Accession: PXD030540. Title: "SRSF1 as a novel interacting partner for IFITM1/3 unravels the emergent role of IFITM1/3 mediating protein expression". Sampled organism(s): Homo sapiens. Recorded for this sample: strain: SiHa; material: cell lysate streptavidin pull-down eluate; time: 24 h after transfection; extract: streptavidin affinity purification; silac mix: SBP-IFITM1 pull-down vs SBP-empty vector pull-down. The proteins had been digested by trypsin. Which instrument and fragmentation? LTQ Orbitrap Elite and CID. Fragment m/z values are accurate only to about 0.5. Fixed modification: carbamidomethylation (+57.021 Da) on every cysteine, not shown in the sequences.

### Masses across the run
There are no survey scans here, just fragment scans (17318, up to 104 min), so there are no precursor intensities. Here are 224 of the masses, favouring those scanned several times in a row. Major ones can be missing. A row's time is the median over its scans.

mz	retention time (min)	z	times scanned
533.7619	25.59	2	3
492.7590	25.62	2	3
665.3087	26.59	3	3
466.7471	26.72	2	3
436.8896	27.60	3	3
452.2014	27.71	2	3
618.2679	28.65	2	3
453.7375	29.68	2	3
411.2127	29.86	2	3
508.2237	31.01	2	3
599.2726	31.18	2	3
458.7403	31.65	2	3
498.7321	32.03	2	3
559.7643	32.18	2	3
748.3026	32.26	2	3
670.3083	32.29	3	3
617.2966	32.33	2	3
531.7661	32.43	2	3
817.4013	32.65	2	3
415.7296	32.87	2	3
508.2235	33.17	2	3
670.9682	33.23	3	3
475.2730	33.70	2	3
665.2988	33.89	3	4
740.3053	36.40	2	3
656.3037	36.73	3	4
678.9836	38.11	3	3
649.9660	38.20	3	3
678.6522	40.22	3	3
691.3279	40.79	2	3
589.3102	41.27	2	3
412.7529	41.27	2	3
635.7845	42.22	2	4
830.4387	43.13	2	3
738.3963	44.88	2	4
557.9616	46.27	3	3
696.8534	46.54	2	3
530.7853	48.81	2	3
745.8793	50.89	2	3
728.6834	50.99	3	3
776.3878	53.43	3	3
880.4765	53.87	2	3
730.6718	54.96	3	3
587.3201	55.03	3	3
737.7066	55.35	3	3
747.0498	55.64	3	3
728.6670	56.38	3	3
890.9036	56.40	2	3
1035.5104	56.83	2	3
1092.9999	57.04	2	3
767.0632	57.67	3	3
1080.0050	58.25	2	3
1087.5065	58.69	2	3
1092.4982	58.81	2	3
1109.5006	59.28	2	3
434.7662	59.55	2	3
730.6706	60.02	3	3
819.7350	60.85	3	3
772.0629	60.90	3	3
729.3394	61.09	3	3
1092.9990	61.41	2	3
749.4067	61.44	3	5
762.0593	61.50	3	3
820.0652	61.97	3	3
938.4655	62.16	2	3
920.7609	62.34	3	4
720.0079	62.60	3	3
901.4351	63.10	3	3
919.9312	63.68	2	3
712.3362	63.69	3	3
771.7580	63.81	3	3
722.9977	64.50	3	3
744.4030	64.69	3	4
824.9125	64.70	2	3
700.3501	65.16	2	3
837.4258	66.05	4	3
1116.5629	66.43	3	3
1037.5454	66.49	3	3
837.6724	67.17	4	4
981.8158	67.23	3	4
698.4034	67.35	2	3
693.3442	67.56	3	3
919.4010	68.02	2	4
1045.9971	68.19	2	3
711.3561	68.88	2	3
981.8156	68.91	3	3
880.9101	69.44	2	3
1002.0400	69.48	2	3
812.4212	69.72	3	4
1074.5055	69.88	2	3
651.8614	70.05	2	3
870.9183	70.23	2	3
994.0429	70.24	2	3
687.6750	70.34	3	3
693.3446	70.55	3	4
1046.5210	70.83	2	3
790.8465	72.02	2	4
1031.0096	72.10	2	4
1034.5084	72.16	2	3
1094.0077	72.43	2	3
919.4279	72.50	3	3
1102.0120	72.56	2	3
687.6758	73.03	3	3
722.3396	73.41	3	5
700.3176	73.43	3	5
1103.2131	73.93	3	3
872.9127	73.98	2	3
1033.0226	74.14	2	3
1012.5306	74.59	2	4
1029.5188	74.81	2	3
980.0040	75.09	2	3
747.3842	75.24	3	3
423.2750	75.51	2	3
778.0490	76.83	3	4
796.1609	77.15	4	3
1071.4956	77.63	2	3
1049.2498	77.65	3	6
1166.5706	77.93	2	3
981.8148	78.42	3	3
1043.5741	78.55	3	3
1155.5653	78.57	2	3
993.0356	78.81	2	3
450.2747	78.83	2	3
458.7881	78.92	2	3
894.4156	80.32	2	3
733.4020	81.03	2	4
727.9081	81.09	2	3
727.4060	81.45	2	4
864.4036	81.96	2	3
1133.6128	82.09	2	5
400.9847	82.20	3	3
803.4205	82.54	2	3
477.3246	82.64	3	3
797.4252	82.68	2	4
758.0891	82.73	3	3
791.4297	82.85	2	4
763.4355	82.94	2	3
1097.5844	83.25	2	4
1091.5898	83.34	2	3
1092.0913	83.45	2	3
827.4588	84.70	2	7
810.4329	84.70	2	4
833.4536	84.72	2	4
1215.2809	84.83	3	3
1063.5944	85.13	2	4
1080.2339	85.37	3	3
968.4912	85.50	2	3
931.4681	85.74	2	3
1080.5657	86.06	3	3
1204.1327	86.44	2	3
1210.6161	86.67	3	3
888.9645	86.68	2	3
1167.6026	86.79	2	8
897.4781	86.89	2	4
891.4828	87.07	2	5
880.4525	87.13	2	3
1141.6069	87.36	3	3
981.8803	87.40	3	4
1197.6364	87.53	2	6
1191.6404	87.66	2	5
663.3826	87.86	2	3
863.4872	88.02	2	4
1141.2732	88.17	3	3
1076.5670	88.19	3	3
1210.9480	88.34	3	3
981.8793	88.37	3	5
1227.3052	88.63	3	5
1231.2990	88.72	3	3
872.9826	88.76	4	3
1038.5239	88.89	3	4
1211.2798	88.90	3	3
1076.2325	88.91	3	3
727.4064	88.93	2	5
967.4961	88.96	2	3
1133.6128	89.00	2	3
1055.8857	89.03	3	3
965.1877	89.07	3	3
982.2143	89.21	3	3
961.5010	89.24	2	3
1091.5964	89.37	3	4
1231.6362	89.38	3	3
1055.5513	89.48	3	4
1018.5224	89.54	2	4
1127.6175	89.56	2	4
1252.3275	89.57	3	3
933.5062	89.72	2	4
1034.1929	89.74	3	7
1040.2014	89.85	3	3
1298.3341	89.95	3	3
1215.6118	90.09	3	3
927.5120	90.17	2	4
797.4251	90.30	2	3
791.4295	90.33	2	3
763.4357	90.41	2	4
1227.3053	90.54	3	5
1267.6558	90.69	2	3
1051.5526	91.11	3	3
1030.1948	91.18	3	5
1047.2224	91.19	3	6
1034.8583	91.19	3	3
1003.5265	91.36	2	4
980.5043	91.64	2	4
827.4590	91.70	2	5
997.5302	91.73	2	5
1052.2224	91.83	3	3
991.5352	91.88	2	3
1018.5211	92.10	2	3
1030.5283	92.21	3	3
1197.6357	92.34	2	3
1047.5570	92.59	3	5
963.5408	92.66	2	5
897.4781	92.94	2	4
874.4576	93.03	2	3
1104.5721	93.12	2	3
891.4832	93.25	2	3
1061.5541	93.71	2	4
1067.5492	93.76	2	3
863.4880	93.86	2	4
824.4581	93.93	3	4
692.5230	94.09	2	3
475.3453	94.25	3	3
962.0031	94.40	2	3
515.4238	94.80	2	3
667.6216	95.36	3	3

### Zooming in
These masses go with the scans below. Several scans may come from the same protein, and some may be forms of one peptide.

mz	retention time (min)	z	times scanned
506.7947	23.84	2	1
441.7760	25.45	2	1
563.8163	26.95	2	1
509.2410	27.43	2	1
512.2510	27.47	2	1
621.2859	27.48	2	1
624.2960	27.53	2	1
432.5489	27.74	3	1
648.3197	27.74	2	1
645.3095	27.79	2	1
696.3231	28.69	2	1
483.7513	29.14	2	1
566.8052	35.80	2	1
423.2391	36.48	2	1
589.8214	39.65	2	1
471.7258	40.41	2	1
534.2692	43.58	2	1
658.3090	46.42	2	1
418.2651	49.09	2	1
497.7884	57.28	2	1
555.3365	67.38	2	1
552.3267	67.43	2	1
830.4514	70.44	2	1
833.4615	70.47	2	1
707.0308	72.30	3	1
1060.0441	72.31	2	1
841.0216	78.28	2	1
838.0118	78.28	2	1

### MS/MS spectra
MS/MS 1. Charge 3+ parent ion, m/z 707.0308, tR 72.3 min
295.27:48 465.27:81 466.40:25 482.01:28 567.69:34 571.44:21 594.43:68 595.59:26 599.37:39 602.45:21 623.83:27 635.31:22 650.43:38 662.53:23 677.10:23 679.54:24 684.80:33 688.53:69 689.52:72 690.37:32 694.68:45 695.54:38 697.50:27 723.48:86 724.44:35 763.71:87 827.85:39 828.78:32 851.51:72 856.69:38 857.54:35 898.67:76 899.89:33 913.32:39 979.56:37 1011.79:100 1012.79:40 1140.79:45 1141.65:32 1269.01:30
First choice: TPMGIVLDALEQQEEGINR[+6.0201]
Conf.: 0.99
Protein: PRA1 family protein 3 (ARL6IP5, O75915)
Interpreted peaks:
y_2: 295.27
y_4: 465.27
y_5: 594.43
y_6: 723.48
y_7: 851.51
y_8: 979.56
b_6: 599.37
b_9: 898.67
b_10: 1011.79
b_11: 1140.79
b_12++: 635.31
b_14++: 763.71
b_15++: 827.85
b_16++: 856.69
b_17++: 913.32
y_10-H2O++: 602.45
y_4 isotope: 466.40
y_5 isotope: 595.59
y_6 isotope: 724.44
b_10 isotope: 1012.79
b_11 isotope: 1141.65

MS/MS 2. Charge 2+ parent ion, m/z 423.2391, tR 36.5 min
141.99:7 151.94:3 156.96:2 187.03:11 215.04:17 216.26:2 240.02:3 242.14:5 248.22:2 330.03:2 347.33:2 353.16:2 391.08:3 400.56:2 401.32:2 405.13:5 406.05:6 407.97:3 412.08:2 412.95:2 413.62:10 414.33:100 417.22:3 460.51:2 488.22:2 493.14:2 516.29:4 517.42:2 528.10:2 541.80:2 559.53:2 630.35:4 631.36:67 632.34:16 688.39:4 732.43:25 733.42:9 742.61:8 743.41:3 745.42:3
First choice: LTDYISK[+6.0201]
Conf.: 0.99
Protein: PRA1 family protein 3 (ARL6IP5, O75915)
Interpreted peaks:
y_2: 240.02
y_3: 353.16
y_4: 516.29
y_5: 631.36
y_6: 732.43
b_2: 215.04
b_3: 330.03
a_2: 187.03
precursor-H2O++: 414.33
y_4 isotope: 517.42
y_5 isotope: 632.34
y_6 isotope: 733.42

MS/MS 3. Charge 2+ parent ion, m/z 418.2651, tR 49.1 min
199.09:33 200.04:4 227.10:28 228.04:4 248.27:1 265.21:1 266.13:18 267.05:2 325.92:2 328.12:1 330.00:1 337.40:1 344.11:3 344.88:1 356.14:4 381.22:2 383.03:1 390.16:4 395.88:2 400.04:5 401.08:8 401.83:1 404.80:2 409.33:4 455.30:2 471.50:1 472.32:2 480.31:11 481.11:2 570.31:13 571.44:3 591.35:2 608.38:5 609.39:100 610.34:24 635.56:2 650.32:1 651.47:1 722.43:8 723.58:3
First choice: ILEVDLK[+6.0201]
Conf.: 0.70
Other contenders: LLEVDLK[+6.0201] (0.25)
The sequence fits with Ile and with Leu.
Protein: Serine/arginine-rich splicing factor 4 (SRSF4, Q08170) (or a close relative)
Interpreted peaks (top candidate):
y_2: 266.13
y_4: 480.31
y_5: 609.39
y_6: 722.43
b_2: 227.10
b_3: 356.14
b_4: 455.30
b_5: 570.31
y_5-H2O: 591.35
a_2: 199.09
precursor-H2O++: 409.33
b_5 isotope: 571.44
y_5 isotope: 610.34
y_6 isotope: 723.58

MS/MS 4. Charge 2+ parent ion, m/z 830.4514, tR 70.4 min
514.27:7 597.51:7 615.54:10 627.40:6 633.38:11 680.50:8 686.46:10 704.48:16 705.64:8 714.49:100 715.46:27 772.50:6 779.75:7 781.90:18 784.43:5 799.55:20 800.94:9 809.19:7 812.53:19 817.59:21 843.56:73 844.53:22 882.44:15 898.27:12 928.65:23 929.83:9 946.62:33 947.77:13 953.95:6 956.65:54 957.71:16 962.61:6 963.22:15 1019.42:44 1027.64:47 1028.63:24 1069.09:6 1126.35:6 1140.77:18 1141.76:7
First choice: ATSFLLALEPELEAR
Conf.: 0.90
Protein: Dolichyl-diphosphooligosaccharide--protein glycosyltransferase subunit 1 (RPN1, P04843)
Interpreted peaks:
y_6: 714.49
y_7: 843.56
y_8: 956.65
y_9: 1027.64
y_9++: 514.27
y_10: 1140.77
y_11++: 627.40
b_6: 633.38
b_7: 704.48
b_8: 817.59
b_9: 946.62
b_6-H2O: 615.54
b_7-H2O: 686.46
b_8-H2O: 799.55
b_9-H2O: 928.65
b_7 isotope: 705.64
y_6 isotope: 715.46
y_7 isotope: 844.53
b_9-H2O isotope: 929.83
b_9 isotope: 947.77
y_8 isotope: 957.71
y_9 isotope: 1028.63
y_10 isotope: 1141.76

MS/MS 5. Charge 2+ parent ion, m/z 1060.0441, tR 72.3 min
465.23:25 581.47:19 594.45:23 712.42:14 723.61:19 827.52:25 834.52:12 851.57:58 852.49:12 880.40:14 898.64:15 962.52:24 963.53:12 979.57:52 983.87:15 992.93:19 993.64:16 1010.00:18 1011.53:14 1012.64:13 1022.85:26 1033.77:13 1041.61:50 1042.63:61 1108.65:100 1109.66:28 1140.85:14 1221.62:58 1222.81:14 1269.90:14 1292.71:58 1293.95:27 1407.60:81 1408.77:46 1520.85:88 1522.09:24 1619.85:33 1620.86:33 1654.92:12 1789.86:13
Same neutral mass as scan 1, at another charge and at about the same time. Recurring here: scan 1's b_9, b_10, y_4, y_5, y_6, y_7 and y_8.
First choice: TPMGIVLDALEQQEEGINR[+6.0201]
Conf.: 0.99
Protein: PRA1 family protein 3 (ARL6IP5, O75915)
Interpreted peaks:
y_4: 465.23
y_5: 594.45
y_6: 723.61
y_7: 851.57
y_8: 979.57
y_9: 1108.65
y_10: 1221.62
y_11: 1292.71
y_12: 1407.60
y_13: 1520.85
y_14: 1619.85
y_16: 1789.86
b_7: 712.42
b_8: 827.52
b_9: 898.64
b_10: 1011.53
b_15: 1654.92
y_7-NH3: 834.52
y_8-NH3: 962.52
b_6-H2O: 581.47
b_10-H2O: 993.64
y_7 isotope: 852.49
y_8-NH3 isotope: 963.53
y_9 isotope: 1109.66
y_10 isotope: 1222.81
y_12 isotope: 1408.77
y_14 isotope: 1620.86

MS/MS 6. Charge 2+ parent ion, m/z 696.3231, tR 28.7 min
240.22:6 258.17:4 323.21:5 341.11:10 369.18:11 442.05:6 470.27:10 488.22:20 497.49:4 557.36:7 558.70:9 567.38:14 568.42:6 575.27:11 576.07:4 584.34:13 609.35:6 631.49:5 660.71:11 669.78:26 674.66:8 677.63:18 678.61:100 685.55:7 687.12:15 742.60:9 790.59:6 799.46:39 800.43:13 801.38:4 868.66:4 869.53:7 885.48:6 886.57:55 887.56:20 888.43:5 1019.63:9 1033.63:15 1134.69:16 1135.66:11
First choice: EQTFSGGTSQDTK[+6.0201]
Conf.: 0.99
Protein: Thyroid hormone receptor-associated protein 3 (THRAP3, Q9Y2W1)
Interpreted peaks:
y_3: 369.18
y_4: 497.49
y_5: 584.34
y_6: 685.55
y_7: 742.60
y_8: 799.46
y_9: 886.57
y_10: 1033.63
y_11: 1134.69
b_2: 258.17
y_5-NH3: 567.38
y_9-H2O: 868.66
y_9-NH3: 869.53
b_2-H2O: 240.22
b_3-H2O: 341.11
b_4-H2O: 488.22
b_5-H2O: 575.27
b_8-H2O: 790.59
y_5-NH3 isotope: 568.42
y_8 isotope: 800.43
y_9 isotope: 887.56
y_11 isotope: 1135.66

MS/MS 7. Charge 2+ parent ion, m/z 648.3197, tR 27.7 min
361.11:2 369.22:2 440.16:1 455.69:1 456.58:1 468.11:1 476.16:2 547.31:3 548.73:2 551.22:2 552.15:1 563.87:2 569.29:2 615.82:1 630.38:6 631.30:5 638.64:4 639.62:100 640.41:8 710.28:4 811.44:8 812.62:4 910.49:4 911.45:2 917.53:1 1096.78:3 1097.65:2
First choice: QAGEVTYADAHK[+6.0201]
Conf.: 0.99
Protein: Serine/arginine-rich splicing factor 4 (SRSF4, Q08170) (or a close relative)
Interpreted peaks:
y_5: 547.31
y_6: 710.28
y_7: 811.44
y_8: 910.49
y_10: 1096.78
b_4-NH3: 369.22
precursor-H2O++: 639.62
y_7 isotope: 812.62
y_8 isotope: 911.45
y_10 isotope: 1097.65

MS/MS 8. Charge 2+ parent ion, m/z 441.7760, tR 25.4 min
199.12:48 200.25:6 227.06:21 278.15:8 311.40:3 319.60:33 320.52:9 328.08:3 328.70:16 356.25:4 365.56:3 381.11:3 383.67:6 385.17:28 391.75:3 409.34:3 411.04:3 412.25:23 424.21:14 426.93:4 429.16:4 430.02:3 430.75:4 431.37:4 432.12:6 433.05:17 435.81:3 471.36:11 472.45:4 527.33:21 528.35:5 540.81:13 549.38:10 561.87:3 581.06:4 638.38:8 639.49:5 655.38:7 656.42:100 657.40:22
First choice: LIEDK[+6.0201]PR[+6.0201]
Conf.: 0.99
Protein: Serine/arginine-rich splicing factor 6 (SRSF6, Q13247)
Interpreted peaks:
y_2: 278.15
y_3: 412.25
y_4: 527.33
y_5: 656.42
y_5++: 328.70
y_6++: 385.17
b_2: 227.06
b_3: 356.25
b_4: 471.36
y_5-H2O: 638.38
a_2: 199.12
a_3: 328.08
precursor-H2O++: 433.05
b_4 isotope: 472.45
y_4 isotope: 528.35
y_5 isotope: 657.40

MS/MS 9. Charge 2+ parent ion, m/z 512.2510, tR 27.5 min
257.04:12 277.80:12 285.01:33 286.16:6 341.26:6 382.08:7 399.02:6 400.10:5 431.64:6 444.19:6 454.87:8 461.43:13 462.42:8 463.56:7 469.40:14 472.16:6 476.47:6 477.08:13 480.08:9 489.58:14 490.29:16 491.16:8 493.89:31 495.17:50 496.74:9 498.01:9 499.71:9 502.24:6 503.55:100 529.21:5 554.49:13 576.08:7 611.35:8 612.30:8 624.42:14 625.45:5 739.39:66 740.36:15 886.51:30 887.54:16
First choice: HFDETVNR[+6.0201]
Conf.: 0.98
Protein: Dolichyl-diphosphooligosaccharide--protein glycosyltransferase subunit 1 (RPN1, P04843)
Interpreted peaks:
y_4: 495.17
y_5: 624.42
y_6: 739.39
y_7: 886.51
b_2: 285.01
b_4: 529.21
b_3-H2O: 382.08
b_5-H2O: 612.30
a_2: 257.04
precursor-H2O++: 503.55
y_5 isotope: 625.45
y_6 isotope: 740.36
y_7 isotope: 887.54

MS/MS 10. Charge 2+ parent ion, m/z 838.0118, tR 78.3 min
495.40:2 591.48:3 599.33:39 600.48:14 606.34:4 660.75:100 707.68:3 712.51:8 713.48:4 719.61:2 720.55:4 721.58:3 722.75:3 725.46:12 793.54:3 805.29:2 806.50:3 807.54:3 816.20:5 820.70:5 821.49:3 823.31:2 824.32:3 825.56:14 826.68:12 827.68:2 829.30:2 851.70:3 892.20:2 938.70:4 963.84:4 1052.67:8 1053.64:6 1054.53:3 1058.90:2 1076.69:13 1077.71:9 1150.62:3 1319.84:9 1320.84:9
First choice: ILEPGLNILIPVLDR
Conf.: 0.90
Protein: Stomatin-like protein 2, mitochondrial (STOML2, Q9UJZ1)
Interpreted peaks:
y_5: 599.33
y_6: 712.51
y_7: 825.56
y_8: 938.70
y_9: 1052.67
y_12: 1319.84
y_12++: 660.75
b_10: 1076.69
b_6-NH3: 606.34
b_7-NH3: 720.55
y_5 isotope: 600.48
y_6 isotope: 713.48
y_9 isotope: 1053.64
b_10 isotope: 1077.71
y_12 isotope: 1320.84

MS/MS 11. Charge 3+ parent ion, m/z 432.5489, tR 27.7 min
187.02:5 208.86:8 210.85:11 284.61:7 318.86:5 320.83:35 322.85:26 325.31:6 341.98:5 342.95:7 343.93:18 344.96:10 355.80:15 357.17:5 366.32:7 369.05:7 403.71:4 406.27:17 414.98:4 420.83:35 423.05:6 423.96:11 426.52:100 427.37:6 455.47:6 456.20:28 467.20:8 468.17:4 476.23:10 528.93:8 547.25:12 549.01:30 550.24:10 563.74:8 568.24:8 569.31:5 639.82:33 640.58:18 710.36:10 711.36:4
First choice: QAGEVTYADAHK[+6.0201]
Conf.: 0.99
Protein: Serine/arginine-rich splicing factor 4 (SRSF4, Q08170) (or a close relative)
Interpreted peaks:
y_4: 476.23
y_5: 547.25
y_6: 710.36
y_6++: 355.80
y_7++: 406.27
y_8++: 456.20
y_10++: 549.01
b_4-NH3: 369.05
b_5-H2O: 467.20
b_6-H2O: 568.24
b_11-NH3++ or b_11-H2O++: 563.74
precursor-H2O+++: 426.52
y_6 isotope: 711.36

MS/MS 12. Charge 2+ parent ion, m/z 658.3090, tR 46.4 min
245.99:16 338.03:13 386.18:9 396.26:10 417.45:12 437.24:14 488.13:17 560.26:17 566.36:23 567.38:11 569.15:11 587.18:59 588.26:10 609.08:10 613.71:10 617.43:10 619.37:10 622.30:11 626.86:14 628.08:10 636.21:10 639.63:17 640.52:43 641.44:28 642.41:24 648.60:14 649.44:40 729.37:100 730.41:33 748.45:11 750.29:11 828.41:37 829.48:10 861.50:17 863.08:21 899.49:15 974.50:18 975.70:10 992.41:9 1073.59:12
First choice: DADDAVYELNGK[+6.0201]
Conf.: 0.99
Protein: Serine/arginine-rich splicing factor 4 (SRSF4, Q08170) (or a close relative)
Interpreted peaks:
y_4: 437.24
y_5: 566.36
y_6: 729.37
y_7: 828.41
y_8: 899.49
b_5: 488.13
b_6: 587.18
b_7: 750.29
b_9: 992.41
b_6-H2O: 569.15
precursor-H2O++: 649.44
y_5 isotope: 567.38
b_6 isotope: 588.26
y_6 isotope: 730.41
y_7 isotope: 829.48

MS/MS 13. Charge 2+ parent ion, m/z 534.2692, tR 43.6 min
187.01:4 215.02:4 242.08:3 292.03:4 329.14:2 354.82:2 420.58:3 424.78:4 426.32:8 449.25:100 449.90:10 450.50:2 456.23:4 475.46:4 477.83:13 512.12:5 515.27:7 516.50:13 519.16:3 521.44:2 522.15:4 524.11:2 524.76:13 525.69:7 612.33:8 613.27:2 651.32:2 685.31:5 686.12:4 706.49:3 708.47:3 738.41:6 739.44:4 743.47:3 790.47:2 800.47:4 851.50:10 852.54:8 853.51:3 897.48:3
First choice: LGPGMADICK[+6.0201]
Conf.: 0.99
Protein: Prosaposin (PSAP, P07602)
Interpreted peaks:
y_3: 426.32
y_5: 612.33
y_6: 743.47
y_7: 800.47
y_8++: 449.25
y_9++: 477.83
b_5: 456.23
y_5 isotope: 613.27

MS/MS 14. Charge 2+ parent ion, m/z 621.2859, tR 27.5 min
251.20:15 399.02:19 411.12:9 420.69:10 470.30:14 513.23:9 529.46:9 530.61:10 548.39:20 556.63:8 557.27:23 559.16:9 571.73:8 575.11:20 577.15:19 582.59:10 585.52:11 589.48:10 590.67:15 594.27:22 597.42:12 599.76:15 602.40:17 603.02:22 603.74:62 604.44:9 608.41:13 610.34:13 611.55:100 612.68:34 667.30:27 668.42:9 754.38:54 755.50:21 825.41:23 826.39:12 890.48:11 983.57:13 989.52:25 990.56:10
First choice: EESAASGGAAYTK
Conf.: 0.99
Protein: Thyroid hormone receptor-associated protein 3 (THRAP3, Q9Y2W1)
Interpreted peaks:
y_3: 411.12
y_6: 610.34
y_7: 667.30
y_8: 754.38
y_9: 825.41
y_11: 983.57
b_6: 575.11
b_6-H2O: 557.27
y_7 isotope: 668.42
y_8 isotope: 755.50
y_9 isotope: 826.39

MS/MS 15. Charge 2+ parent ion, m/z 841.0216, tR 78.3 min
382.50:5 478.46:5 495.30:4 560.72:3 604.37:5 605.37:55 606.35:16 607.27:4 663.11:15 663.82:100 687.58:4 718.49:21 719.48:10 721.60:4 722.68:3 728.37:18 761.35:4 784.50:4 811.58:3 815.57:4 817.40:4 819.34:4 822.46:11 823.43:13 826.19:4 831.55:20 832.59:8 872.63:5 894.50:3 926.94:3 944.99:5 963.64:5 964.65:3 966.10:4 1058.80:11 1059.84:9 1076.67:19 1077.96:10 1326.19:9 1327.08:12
Relative to scan 10, the neutral mass is about 6.02 Da heavier. The peaks in common include scan 10's b_10. Shifted by that mass, divided by the ion's charge: scan 10's y_5 to 605.37, y_6 to 718.49, y_7 to 831.55, y_9 to 1058.80, y_12++ to 663.82.
First choice: ILEPGLNILIPVLDR[+6.0201]
Conf.: 0.99
Protein: Stomatin-like protein 2, mitochondrial (STOML2, Q9UJZ1)
Interpreted peaks:
y_5: 605.37
y_6: 718.49
y_7: 831.55
y_9: 1058.80
y_12++: 663.82
y_13++: 728.37
y_14++: 784.50
b_9: 963.64
b_10: 1076.67
a_8: 822.46
y_5 isotope: 606.35
b_9 isotope: 964.65
y_9 isotope: 1059.84

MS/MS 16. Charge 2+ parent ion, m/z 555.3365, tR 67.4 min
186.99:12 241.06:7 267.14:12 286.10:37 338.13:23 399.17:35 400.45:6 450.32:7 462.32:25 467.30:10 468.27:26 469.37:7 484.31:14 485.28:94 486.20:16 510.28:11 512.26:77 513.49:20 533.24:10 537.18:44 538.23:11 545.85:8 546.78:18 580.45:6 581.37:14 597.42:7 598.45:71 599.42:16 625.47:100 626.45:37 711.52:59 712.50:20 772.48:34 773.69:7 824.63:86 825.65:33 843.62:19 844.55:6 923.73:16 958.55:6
First choice: DAVLLLFANK[+6.0201]
Conf.: 0.99
Protein: ADP-ribosylation factor 4 (ARF4, P18085)
Interpreted peaks:
y_2: 267.14
y_3: 338.13
y_4: 485.28
y_5: 598.45
y_6: 711.52
y_7: 824.63
y_8: 923.73
y_8++: 462.32
b_2: 186.99
b_3: 286.10
b_4: 399.17
b_5: 512.26
b_6: 625.47
b_7: 772.48
b_8: 843.62
y_4-H2O: 467.30
y_4-NH3: 468.27
y_5-H2O: 580.45
y_5-NH3: 581.37
a_5: 484.31
a_6: 597.42
y_4-NH3 isotope: 469.37
y_4 isotope: 486.20
y_5 isotope: 599.42
b_6 isotope: 626.45
y_6 isotope: 712.50
y_7 isotope: 825.65
b_8 isotope: 844.55

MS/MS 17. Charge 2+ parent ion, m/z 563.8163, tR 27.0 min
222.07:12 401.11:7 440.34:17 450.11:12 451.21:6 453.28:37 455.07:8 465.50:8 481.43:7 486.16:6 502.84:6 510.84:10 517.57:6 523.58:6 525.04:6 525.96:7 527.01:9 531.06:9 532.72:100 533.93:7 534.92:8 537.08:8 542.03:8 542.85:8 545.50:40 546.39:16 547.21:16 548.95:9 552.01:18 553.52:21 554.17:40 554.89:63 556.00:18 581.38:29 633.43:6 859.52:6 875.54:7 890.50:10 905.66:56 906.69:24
First choice: SK[+6.0201]PNLPSESR[+6.0201]
Conf.: 0.35
Protein: Serine/arginine-rich splicing factor 4 (SRSF4, Q08170), if the peptide is right
Interpreted peaks:
y_5: 581.38
y_8: 905.66
y_8++: 453.28
b_2: 222.07
b_8: 859.52
precursor-H2O++: 554.89
y_8 isotope: 906.69

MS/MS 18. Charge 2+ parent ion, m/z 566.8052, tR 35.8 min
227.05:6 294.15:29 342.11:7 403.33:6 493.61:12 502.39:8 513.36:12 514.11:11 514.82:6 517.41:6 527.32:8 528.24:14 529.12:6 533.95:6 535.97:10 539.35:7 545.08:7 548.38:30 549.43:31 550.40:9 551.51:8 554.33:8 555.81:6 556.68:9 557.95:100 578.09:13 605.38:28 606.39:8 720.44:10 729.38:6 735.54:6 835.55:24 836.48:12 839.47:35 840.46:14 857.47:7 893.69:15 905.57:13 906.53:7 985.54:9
First choice: YK[+6.0201]DDPVDLR[+6.0201]
Conf.: 0.98
Protein: Thyroid hormone receptor-associated protein 3 (THRAP3, Q9Y2W1)
Interpreted peaks:
y_2: 294.15
y_5: 605.38
y_6: 720.44
y_7: 835.55
b_4: 528.24
b_7: 839.47
precursor-H2O++: 557.95
b_4 isotope: 529.12
y_5 isotope: 606.39
y_7 isotope: 836.48
b_7 isotope: 840.46

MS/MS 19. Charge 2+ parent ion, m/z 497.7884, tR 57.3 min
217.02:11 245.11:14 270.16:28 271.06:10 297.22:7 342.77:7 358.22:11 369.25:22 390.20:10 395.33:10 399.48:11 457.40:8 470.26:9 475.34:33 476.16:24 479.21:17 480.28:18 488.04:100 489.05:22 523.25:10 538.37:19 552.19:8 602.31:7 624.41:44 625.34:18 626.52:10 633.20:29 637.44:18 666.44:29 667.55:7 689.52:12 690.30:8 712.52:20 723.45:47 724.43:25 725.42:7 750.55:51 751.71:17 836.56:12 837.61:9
First choice: MLLVDELR[+6.0201]
Conf.: 0.55
Protein: ADP-ribosylation factor 4 (ARF4, P18085), if the peptide is right
Interpreted peaks:
y_4: 538.37
y_5: 637.44
y_6: 750.55
b_2: 245.11
b_3: 358.22
b_4: 457.40
y_6 isotope: 751.71

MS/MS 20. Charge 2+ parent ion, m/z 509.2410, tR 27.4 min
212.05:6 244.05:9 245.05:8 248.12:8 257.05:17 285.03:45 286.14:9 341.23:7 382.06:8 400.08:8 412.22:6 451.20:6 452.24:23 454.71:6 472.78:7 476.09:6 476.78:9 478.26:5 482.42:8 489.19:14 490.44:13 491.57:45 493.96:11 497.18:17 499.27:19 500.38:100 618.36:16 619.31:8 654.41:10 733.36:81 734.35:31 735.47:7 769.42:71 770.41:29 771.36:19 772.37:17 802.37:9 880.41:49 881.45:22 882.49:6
Against scan 9, this peptide measures about 6.02 Da lighter. Shared peaks include scan 9's b_2. Shifted by that mass: that scan's y_4 to 489.19, y_5 to 618.36, y_6 to 733.36, y_7 to 880.41.
First choice: HFDETVNR
Conf.: 0.98
Protein: Dolichyl-diphosphooligosaccharide--protein glycosyltransferase subunit 1 (RPN1, P04843)
Interpreted peaks:
y_4: 489.19
y_5: 618.36
y_6: 733.36
y_7: 880.41
b_2: 285.03
b_3: 400.08
b_3-H2O: 382.06
a_2: 257.05
precursor-H2O++: 500.38
y_5 isotope: 619.31
y_6 isotope: 734.35
y_7 isotope: 881.45

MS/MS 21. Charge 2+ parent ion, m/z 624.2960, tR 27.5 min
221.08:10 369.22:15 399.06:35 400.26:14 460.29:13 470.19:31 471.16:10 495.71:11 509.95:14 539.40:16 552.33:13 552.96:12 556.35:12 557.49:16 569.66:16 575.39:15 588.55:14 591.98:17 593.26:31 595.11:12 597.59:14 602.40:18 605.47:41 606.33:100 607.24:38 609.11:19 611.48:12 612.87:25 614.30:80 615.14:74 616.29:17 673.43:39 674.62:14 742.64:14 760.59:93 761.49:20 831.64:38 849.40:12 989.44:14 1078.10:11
Against scan 14, the neutral mass is about 6.02 Da heavier. The peaks in common include that scan's b_6. Shifted by that mass: scan 14's y_7 to 673.43, y_8 to 760.59, y_9 to 831.64, y_11 to 989.44.
First choice: EESAASGGAAYTK[+6.0201]
Conf.: 0.80
Protein: Thyroid hormone receptor-associated protein 3 (THRAP3, Q9Y2W1), if the peptide is right
Interpreted peaks:
y_7: 673.43
y_8: 760.59
y_9: 831.64
y_11: 989.44
y_11++: 495.71
b_6: 575.39
b_6-H2O: 557.49
a_5: 460.29
b_9-H2O or y_8-H2O: 742.64
y_7 isotope: 674.62
y_8 isotope: 761.49

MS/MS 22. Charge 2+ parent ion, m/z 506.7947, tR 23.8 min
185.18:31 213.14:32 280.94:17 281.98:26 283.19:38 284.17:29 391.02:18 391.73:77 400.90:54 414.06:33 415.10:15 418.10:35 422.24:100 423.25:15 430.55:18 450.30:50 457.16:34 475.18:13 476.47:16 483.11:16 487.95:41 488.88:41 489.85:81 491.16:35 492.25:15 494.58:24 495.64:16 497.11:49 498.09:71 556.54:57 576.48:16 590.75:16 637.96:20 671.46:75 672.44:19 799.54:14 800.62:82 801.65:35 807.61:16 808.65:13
First choice: LVEDK[+6.0201]PGSR[+6.0201]
Conf.: 0.99
Protein: Serine/arginine-rich splicing factor 4 (SRSF4, Q08170)
Interpreted peaks:
y_4: 422.24
y_5: 556.54
y_6: 671.46
y_7: 800.62
y_7++: 400.90
y_8++: 450.30
b_2: 213.14
b_4: 457.16
a_2: 185.18
precursor-H2O++: 498.09
y_4 isotope: 423.25
y_6 isotope: 672.44
y_7 isotope: 801.65

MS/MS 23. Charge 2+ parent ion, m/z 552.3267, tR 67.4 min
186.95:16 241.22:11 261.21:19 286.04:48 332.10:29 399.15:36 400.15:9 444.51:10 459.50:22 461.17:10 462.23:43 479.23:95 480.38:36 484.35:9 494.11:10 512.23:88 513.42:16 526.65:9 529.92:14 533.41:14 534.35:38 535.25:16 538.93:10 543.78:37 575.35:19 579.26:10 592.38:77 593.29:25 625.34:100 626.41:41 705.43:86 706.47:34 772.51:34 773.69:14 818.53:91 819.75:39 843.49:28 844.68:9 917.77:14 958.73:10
Compared with scan 16, this peptide measures about 6.02 Da lighter. Recurring here: scan 16's b_2, b_3, b_4, b_5, b_6, b_7 and b_8. Shifted by that mass: scan 16's y_2 to 261.21, y_3 to 332.10, y_4 to 479.23, y_5 to 592.38, y_6 to 705.43.
First choice: DAVLLLFANK
Conf.: 0.99
Protein: ADP-ribosylation factor 4 (ARF4, P18085)
Interpreted peaks:
y_2: 261.21
y_3: 332.10
y_4: 479.23
y_5: 592.38
y_6: 705.43
y_7: 818.53
y_8++: 459.50
b_2: 186.95
b_3: 286.04
b_4: 399.15
b_5: 512.23
b_6: 625.34
b_7: 772.51
b_8: 843.49
y_4-H2O: 461.17
y_4-NH3: 462.23
y_5-NH3: 575.35
precursor-H2O++: 543.78
b_4 isotope: 400.15
y_4 isotope: 480.38
b_5 isotope: 513.42
y_5 isotope: 593.29
b_6 isotope: 626.41
y_6 isotope: 706.47
b_7 isotope: 773.69
b_8 isotope: 844.68

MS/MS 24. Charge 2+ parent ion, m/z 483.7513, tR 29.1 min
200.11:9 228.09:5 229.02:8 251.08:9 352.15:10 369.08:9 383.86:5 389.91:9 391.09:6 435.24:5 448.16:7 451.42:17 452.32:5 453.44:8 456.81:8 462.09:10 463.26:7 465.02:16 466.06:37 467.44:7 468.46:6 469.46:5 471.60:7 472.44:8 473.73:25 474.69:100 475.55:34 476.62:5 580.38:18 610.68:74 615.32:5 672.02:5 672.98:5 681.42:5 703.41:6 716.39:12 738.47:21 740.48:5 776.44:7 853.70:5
First choice: LDGTEVNGR[+6.0201]
Conf.: 0.99
Protein: Serine/arginine-rich splicing factor 4 (SRSF4, Q08170)
Interpreted peaks:
y_3: 352.15
y_4: 451.42
y_5: 580.38
y_6: 681.42
y_7: 738.47
b_2: 229.02
b_6: 615.32
precursor-H2O++: 474.69
y_4 isotope: 452.32

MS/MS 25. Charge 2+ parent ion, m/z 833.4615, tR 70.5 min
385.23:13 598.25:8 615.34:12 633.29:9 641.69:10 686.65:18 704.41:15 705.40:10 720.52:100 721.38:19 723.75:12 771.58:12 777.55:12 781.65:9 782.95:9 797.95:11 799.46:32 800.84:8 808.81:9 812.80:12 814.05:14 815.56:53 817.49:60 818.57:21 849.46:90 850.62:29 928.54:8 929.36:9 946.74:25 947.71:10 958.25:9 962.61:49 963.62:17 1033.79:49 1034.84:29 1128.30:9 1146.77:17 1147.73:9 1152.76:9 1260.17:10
Relative to scan 4, this peptide measures about 6.02 Da heavier. Recurring here: scan 4's b_6, b_7, b_8 and b_9. Shifted by that mass: that scan's y_6 to 720.52, y_7 to 849.46, y_8 to 962.61, y_9 to 1033.79, y_10 to 1146.77.
First choice: ATSFLLALEPELEAR[+6.0201]
Conf.: 0.99
Protein: Dolichyl-diphosphooligosaccharide--protein glycosyltransferase subunit 1 (RPN1, P04843)
Interpreted peaks:
y_6: 720.52
y_7: 849.46
y_8: 962.61
y_9: 1033.79
y_10: 1146.77
y_14++: 797.95
b_6: 633.29
b_7: 704.41
b_8: 817.49
b_9: 946.74
b_6-H2O: 615.34
b_8-H2O: 799.46
b_9-H2O: 928.54
y_6 isotope: 721.38
b_8 isotope: 818.57
y_7 isotope: 850.62
b_9 isotope: 947.71
y_8 isotope: 963.62
y_9 isotope: 1034.84
y_10 isotope: 1147.73

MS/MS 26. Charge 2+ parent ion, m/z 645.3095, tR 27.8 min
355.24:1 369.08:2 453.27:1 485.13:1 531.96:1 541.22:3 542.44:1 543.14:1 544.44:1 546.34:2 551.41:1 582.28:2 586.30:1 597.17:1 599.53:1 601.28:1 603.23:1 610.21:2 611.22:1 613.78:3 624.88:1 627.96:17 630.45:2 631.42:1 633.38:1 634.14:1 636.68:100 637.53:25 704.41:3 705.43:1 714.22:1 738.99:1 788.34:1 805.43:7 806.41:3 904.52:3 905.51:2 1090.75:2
Compared with scan 7, the neutral mass is about 6.02 Da lighter. Shifted by that mass: scan 7's y_5 to 541.22, y_6 to 704.41, y_7 to 805.43, y_8 to 904.52, y_10 to 1090.75.
First choice: QAGEVTYADAHK
Conf.: 0.99
Protein: Serine/arginine-rich splicing factor 4 (SRSF4, Q08170) (or a close relative)
Interpreted peaks:
y_5: 541.22
y_6: 704.41
y_7: 805.43
y_8: 904.52
y_10: 1090.75
precursor-H2O++: 636.68
y_6 isotope: 705.43
y_7 isotope: 806.41
y_8 isotope: 905.51

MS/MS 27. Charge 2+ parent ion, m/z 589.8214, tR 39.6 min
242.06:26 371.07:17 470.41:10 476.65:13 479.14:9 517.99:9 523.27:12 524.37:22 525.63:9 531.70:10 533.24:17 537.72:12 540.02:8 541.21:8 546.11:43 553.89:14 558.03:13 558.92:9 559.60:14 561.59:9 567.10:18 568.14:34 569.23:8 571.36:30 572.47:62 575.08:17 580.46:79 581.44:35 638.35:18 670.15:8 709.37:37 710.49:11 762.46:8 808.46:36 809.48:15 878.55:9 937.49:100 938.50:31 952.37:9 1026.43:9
First choice: IQEVADELQK[+6.0201]
Conf.: 0.99
Protein: ADP-ribosylation factor 4 (ARF4, P18085)
Interpreted peaks:
y_4: 523.27
y_5: 638.35
y_6: 709.37
y_7: 808.46
y_8: 937.49
y_9++: 533.24
b_2: 242.06
b_3: 371.07
b_5: 541.21
b_9: 1026.43
y_9-H2O++ or b_5-NH3: 524.37
precursor-H2O++: 580.46
y_6 isotope: 710.49
y_7 isotope: 809.48
y_8 isotope: 938.50

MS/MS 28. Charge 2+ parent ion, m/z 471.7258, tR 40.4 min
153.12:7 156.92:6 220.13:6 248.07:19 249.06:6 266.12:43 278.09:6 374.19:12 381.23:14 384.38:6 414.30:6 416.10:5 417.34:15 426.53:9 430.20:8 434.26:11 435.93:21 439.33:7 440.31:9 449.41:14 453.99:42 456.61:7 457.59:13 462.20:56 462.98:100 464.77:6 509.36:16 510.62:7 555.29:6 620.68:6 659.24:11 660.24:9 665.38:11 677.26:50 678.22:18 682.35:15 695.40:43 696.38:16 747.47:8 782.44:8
First choice: CSWQDLK[+6.0201]
Conf.: 0.99
Protein: Serine/arginine-rich splicing factor 4 (SRSF4, Q08170) (or a close relative)
Interpreted peaks:
y_1: 153.12
y_2: 266.12
y_3: 381.23
y_4: 509.36
y_5: 695.40
y_6: 782.44
b_2: 248.07
b_3: 434.26
b_5: 677.26
b_3-H2O: 416.10
b_5-H2O: 659.24
a_2: 220.13
precursor-H2O++: 462.98
b_5 isotope: 678.22
y_5 isotope: 696.38

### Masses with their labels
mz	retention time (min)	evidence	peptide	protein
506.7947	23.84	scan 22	LVEDK[+6.0201]PGSR[+6.0201]	SRSF4
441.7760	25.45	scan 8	LIEDK[+6.0201]PR[+6.0201]	SRSF6
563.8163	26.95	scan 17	SK[+6.0201]PNLPSESR[+6.0201] (only a guess)	SRSF4, if the peptide is right
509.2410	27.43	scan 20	HFDETVNR	RPN1
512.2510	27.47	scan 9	HFDETVNR[+6.0201]	RPN1
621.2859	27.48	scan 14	EESAASGGAAYTK	THRAP3
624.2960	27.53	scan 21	EESAASGGAAYTK[+6.0201] (uncertain)	THRAP3, if the peptide is right
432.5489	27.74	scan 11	QAGEVTYADAHK[+6.0201]	SRSF4 (or a close relative)
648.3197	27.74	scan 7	QAGEVTYADAHK[+6.0201]	SRSF4 (or a close relative)
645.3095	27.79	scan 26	QAGEVTYADAHK	SRSF4 (or a close relative)
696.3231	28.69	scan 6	EQTFSGGTSQDTK[+6.0201]	THRAP3
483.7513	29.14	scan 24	LDGTEVNGR[+6.0201]	SRSF4
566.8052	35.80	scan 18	YK[+6.0201]DDPVDLR[+6.0201]	THRAP3
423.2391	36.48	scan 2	LTDYISK[+6.0201]	ARL6IP5
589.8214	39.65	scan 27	IQEVADELQK[+6.0201]	ARF4
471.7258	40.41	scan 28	CSWQDLK[+6.0201]	SRSF4 (or a close relative)
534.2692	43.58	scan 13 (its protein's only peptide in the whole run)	LGPGMADICK[+6.0201]	PSAP (rests on one peptide)
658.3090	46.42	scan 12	DADDAVYELNGK[+6.0201]	SRSF4 (or a close relative)
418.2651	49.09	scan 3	ILEVDLK[+6.0201] (I or L uncertain)	SRSF4 (or a close relative)
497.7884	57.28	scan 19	MLLVDELR[+6.0201] (uncertain)	ARF4, if the peptide is right
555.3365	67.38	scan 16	DAVLLLFANK[+6.0201]	ARF4
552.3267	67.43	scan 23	DAVLLLFANK	ARF4
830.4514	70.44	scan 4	ATSFLLALEPELEAR	RPN1
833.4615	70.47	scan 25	ATSFLLALEPELEAR[+6.0201]	RPN1
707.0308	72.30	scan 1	TPMGIVLDALEQQEEGINR[+6.0201]	ARL6IP5
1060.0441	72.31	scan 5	TPMGIVLDALEQQEEGINR[+6.0201]	ARL6IP5
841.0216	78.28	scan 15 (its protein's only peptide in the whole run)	ILEPGLNILIPVLDR[+6.0201]	STOML2 (rests on one peptide)
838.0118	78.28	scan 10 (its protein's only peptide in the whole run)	ILEPGLNILIPVLDR	STOML2 (rests on one peptide)

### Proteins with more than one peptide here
- Scans 1, 2 and 5: 2 peptides of PRA1 family protein 3 (ARL6IP5, O75915). These scans cover residues 160-185 of its 188 residues.
- Scans 3, 7, 11, 12, 22, 24, 26 and 28: 6 peptides of Serine/arginine-rich splicing factor 4 (SRSF4, Q08170). These scans cover residues 28-34, 47-58, 115-121, 126-137, 160-168 and 172-180 of its 494 residues. 4 of the peptides could also come from a close relative. Scan 17 may belong here too.
- Scans 4, 9, 20 and 25: 2 peptides of Dolichyl-diphosphooligosaccharide--protein glycosyltransferase subunit 1 (RPN1, P04843). These scans cover residues 66-80 and 495-502 of its 607 residues.
- Scans 6, 14 and 18: 3 peptides of Thyroid hormone receptor-associated protein 3 (THRAP3, Q9Y2W1). These scans cover residues 203-215, 334-346 and 710-718 of its 955 residues. Scan 21 may belong here too.
- Scans 16, 23 and 27: 2 peptides of ADP-ribosylation factor 4 (ARF4, P18085). These scans cover residues 100-109 and 118-127 of its 180 residues. Scan 19 may belong here too.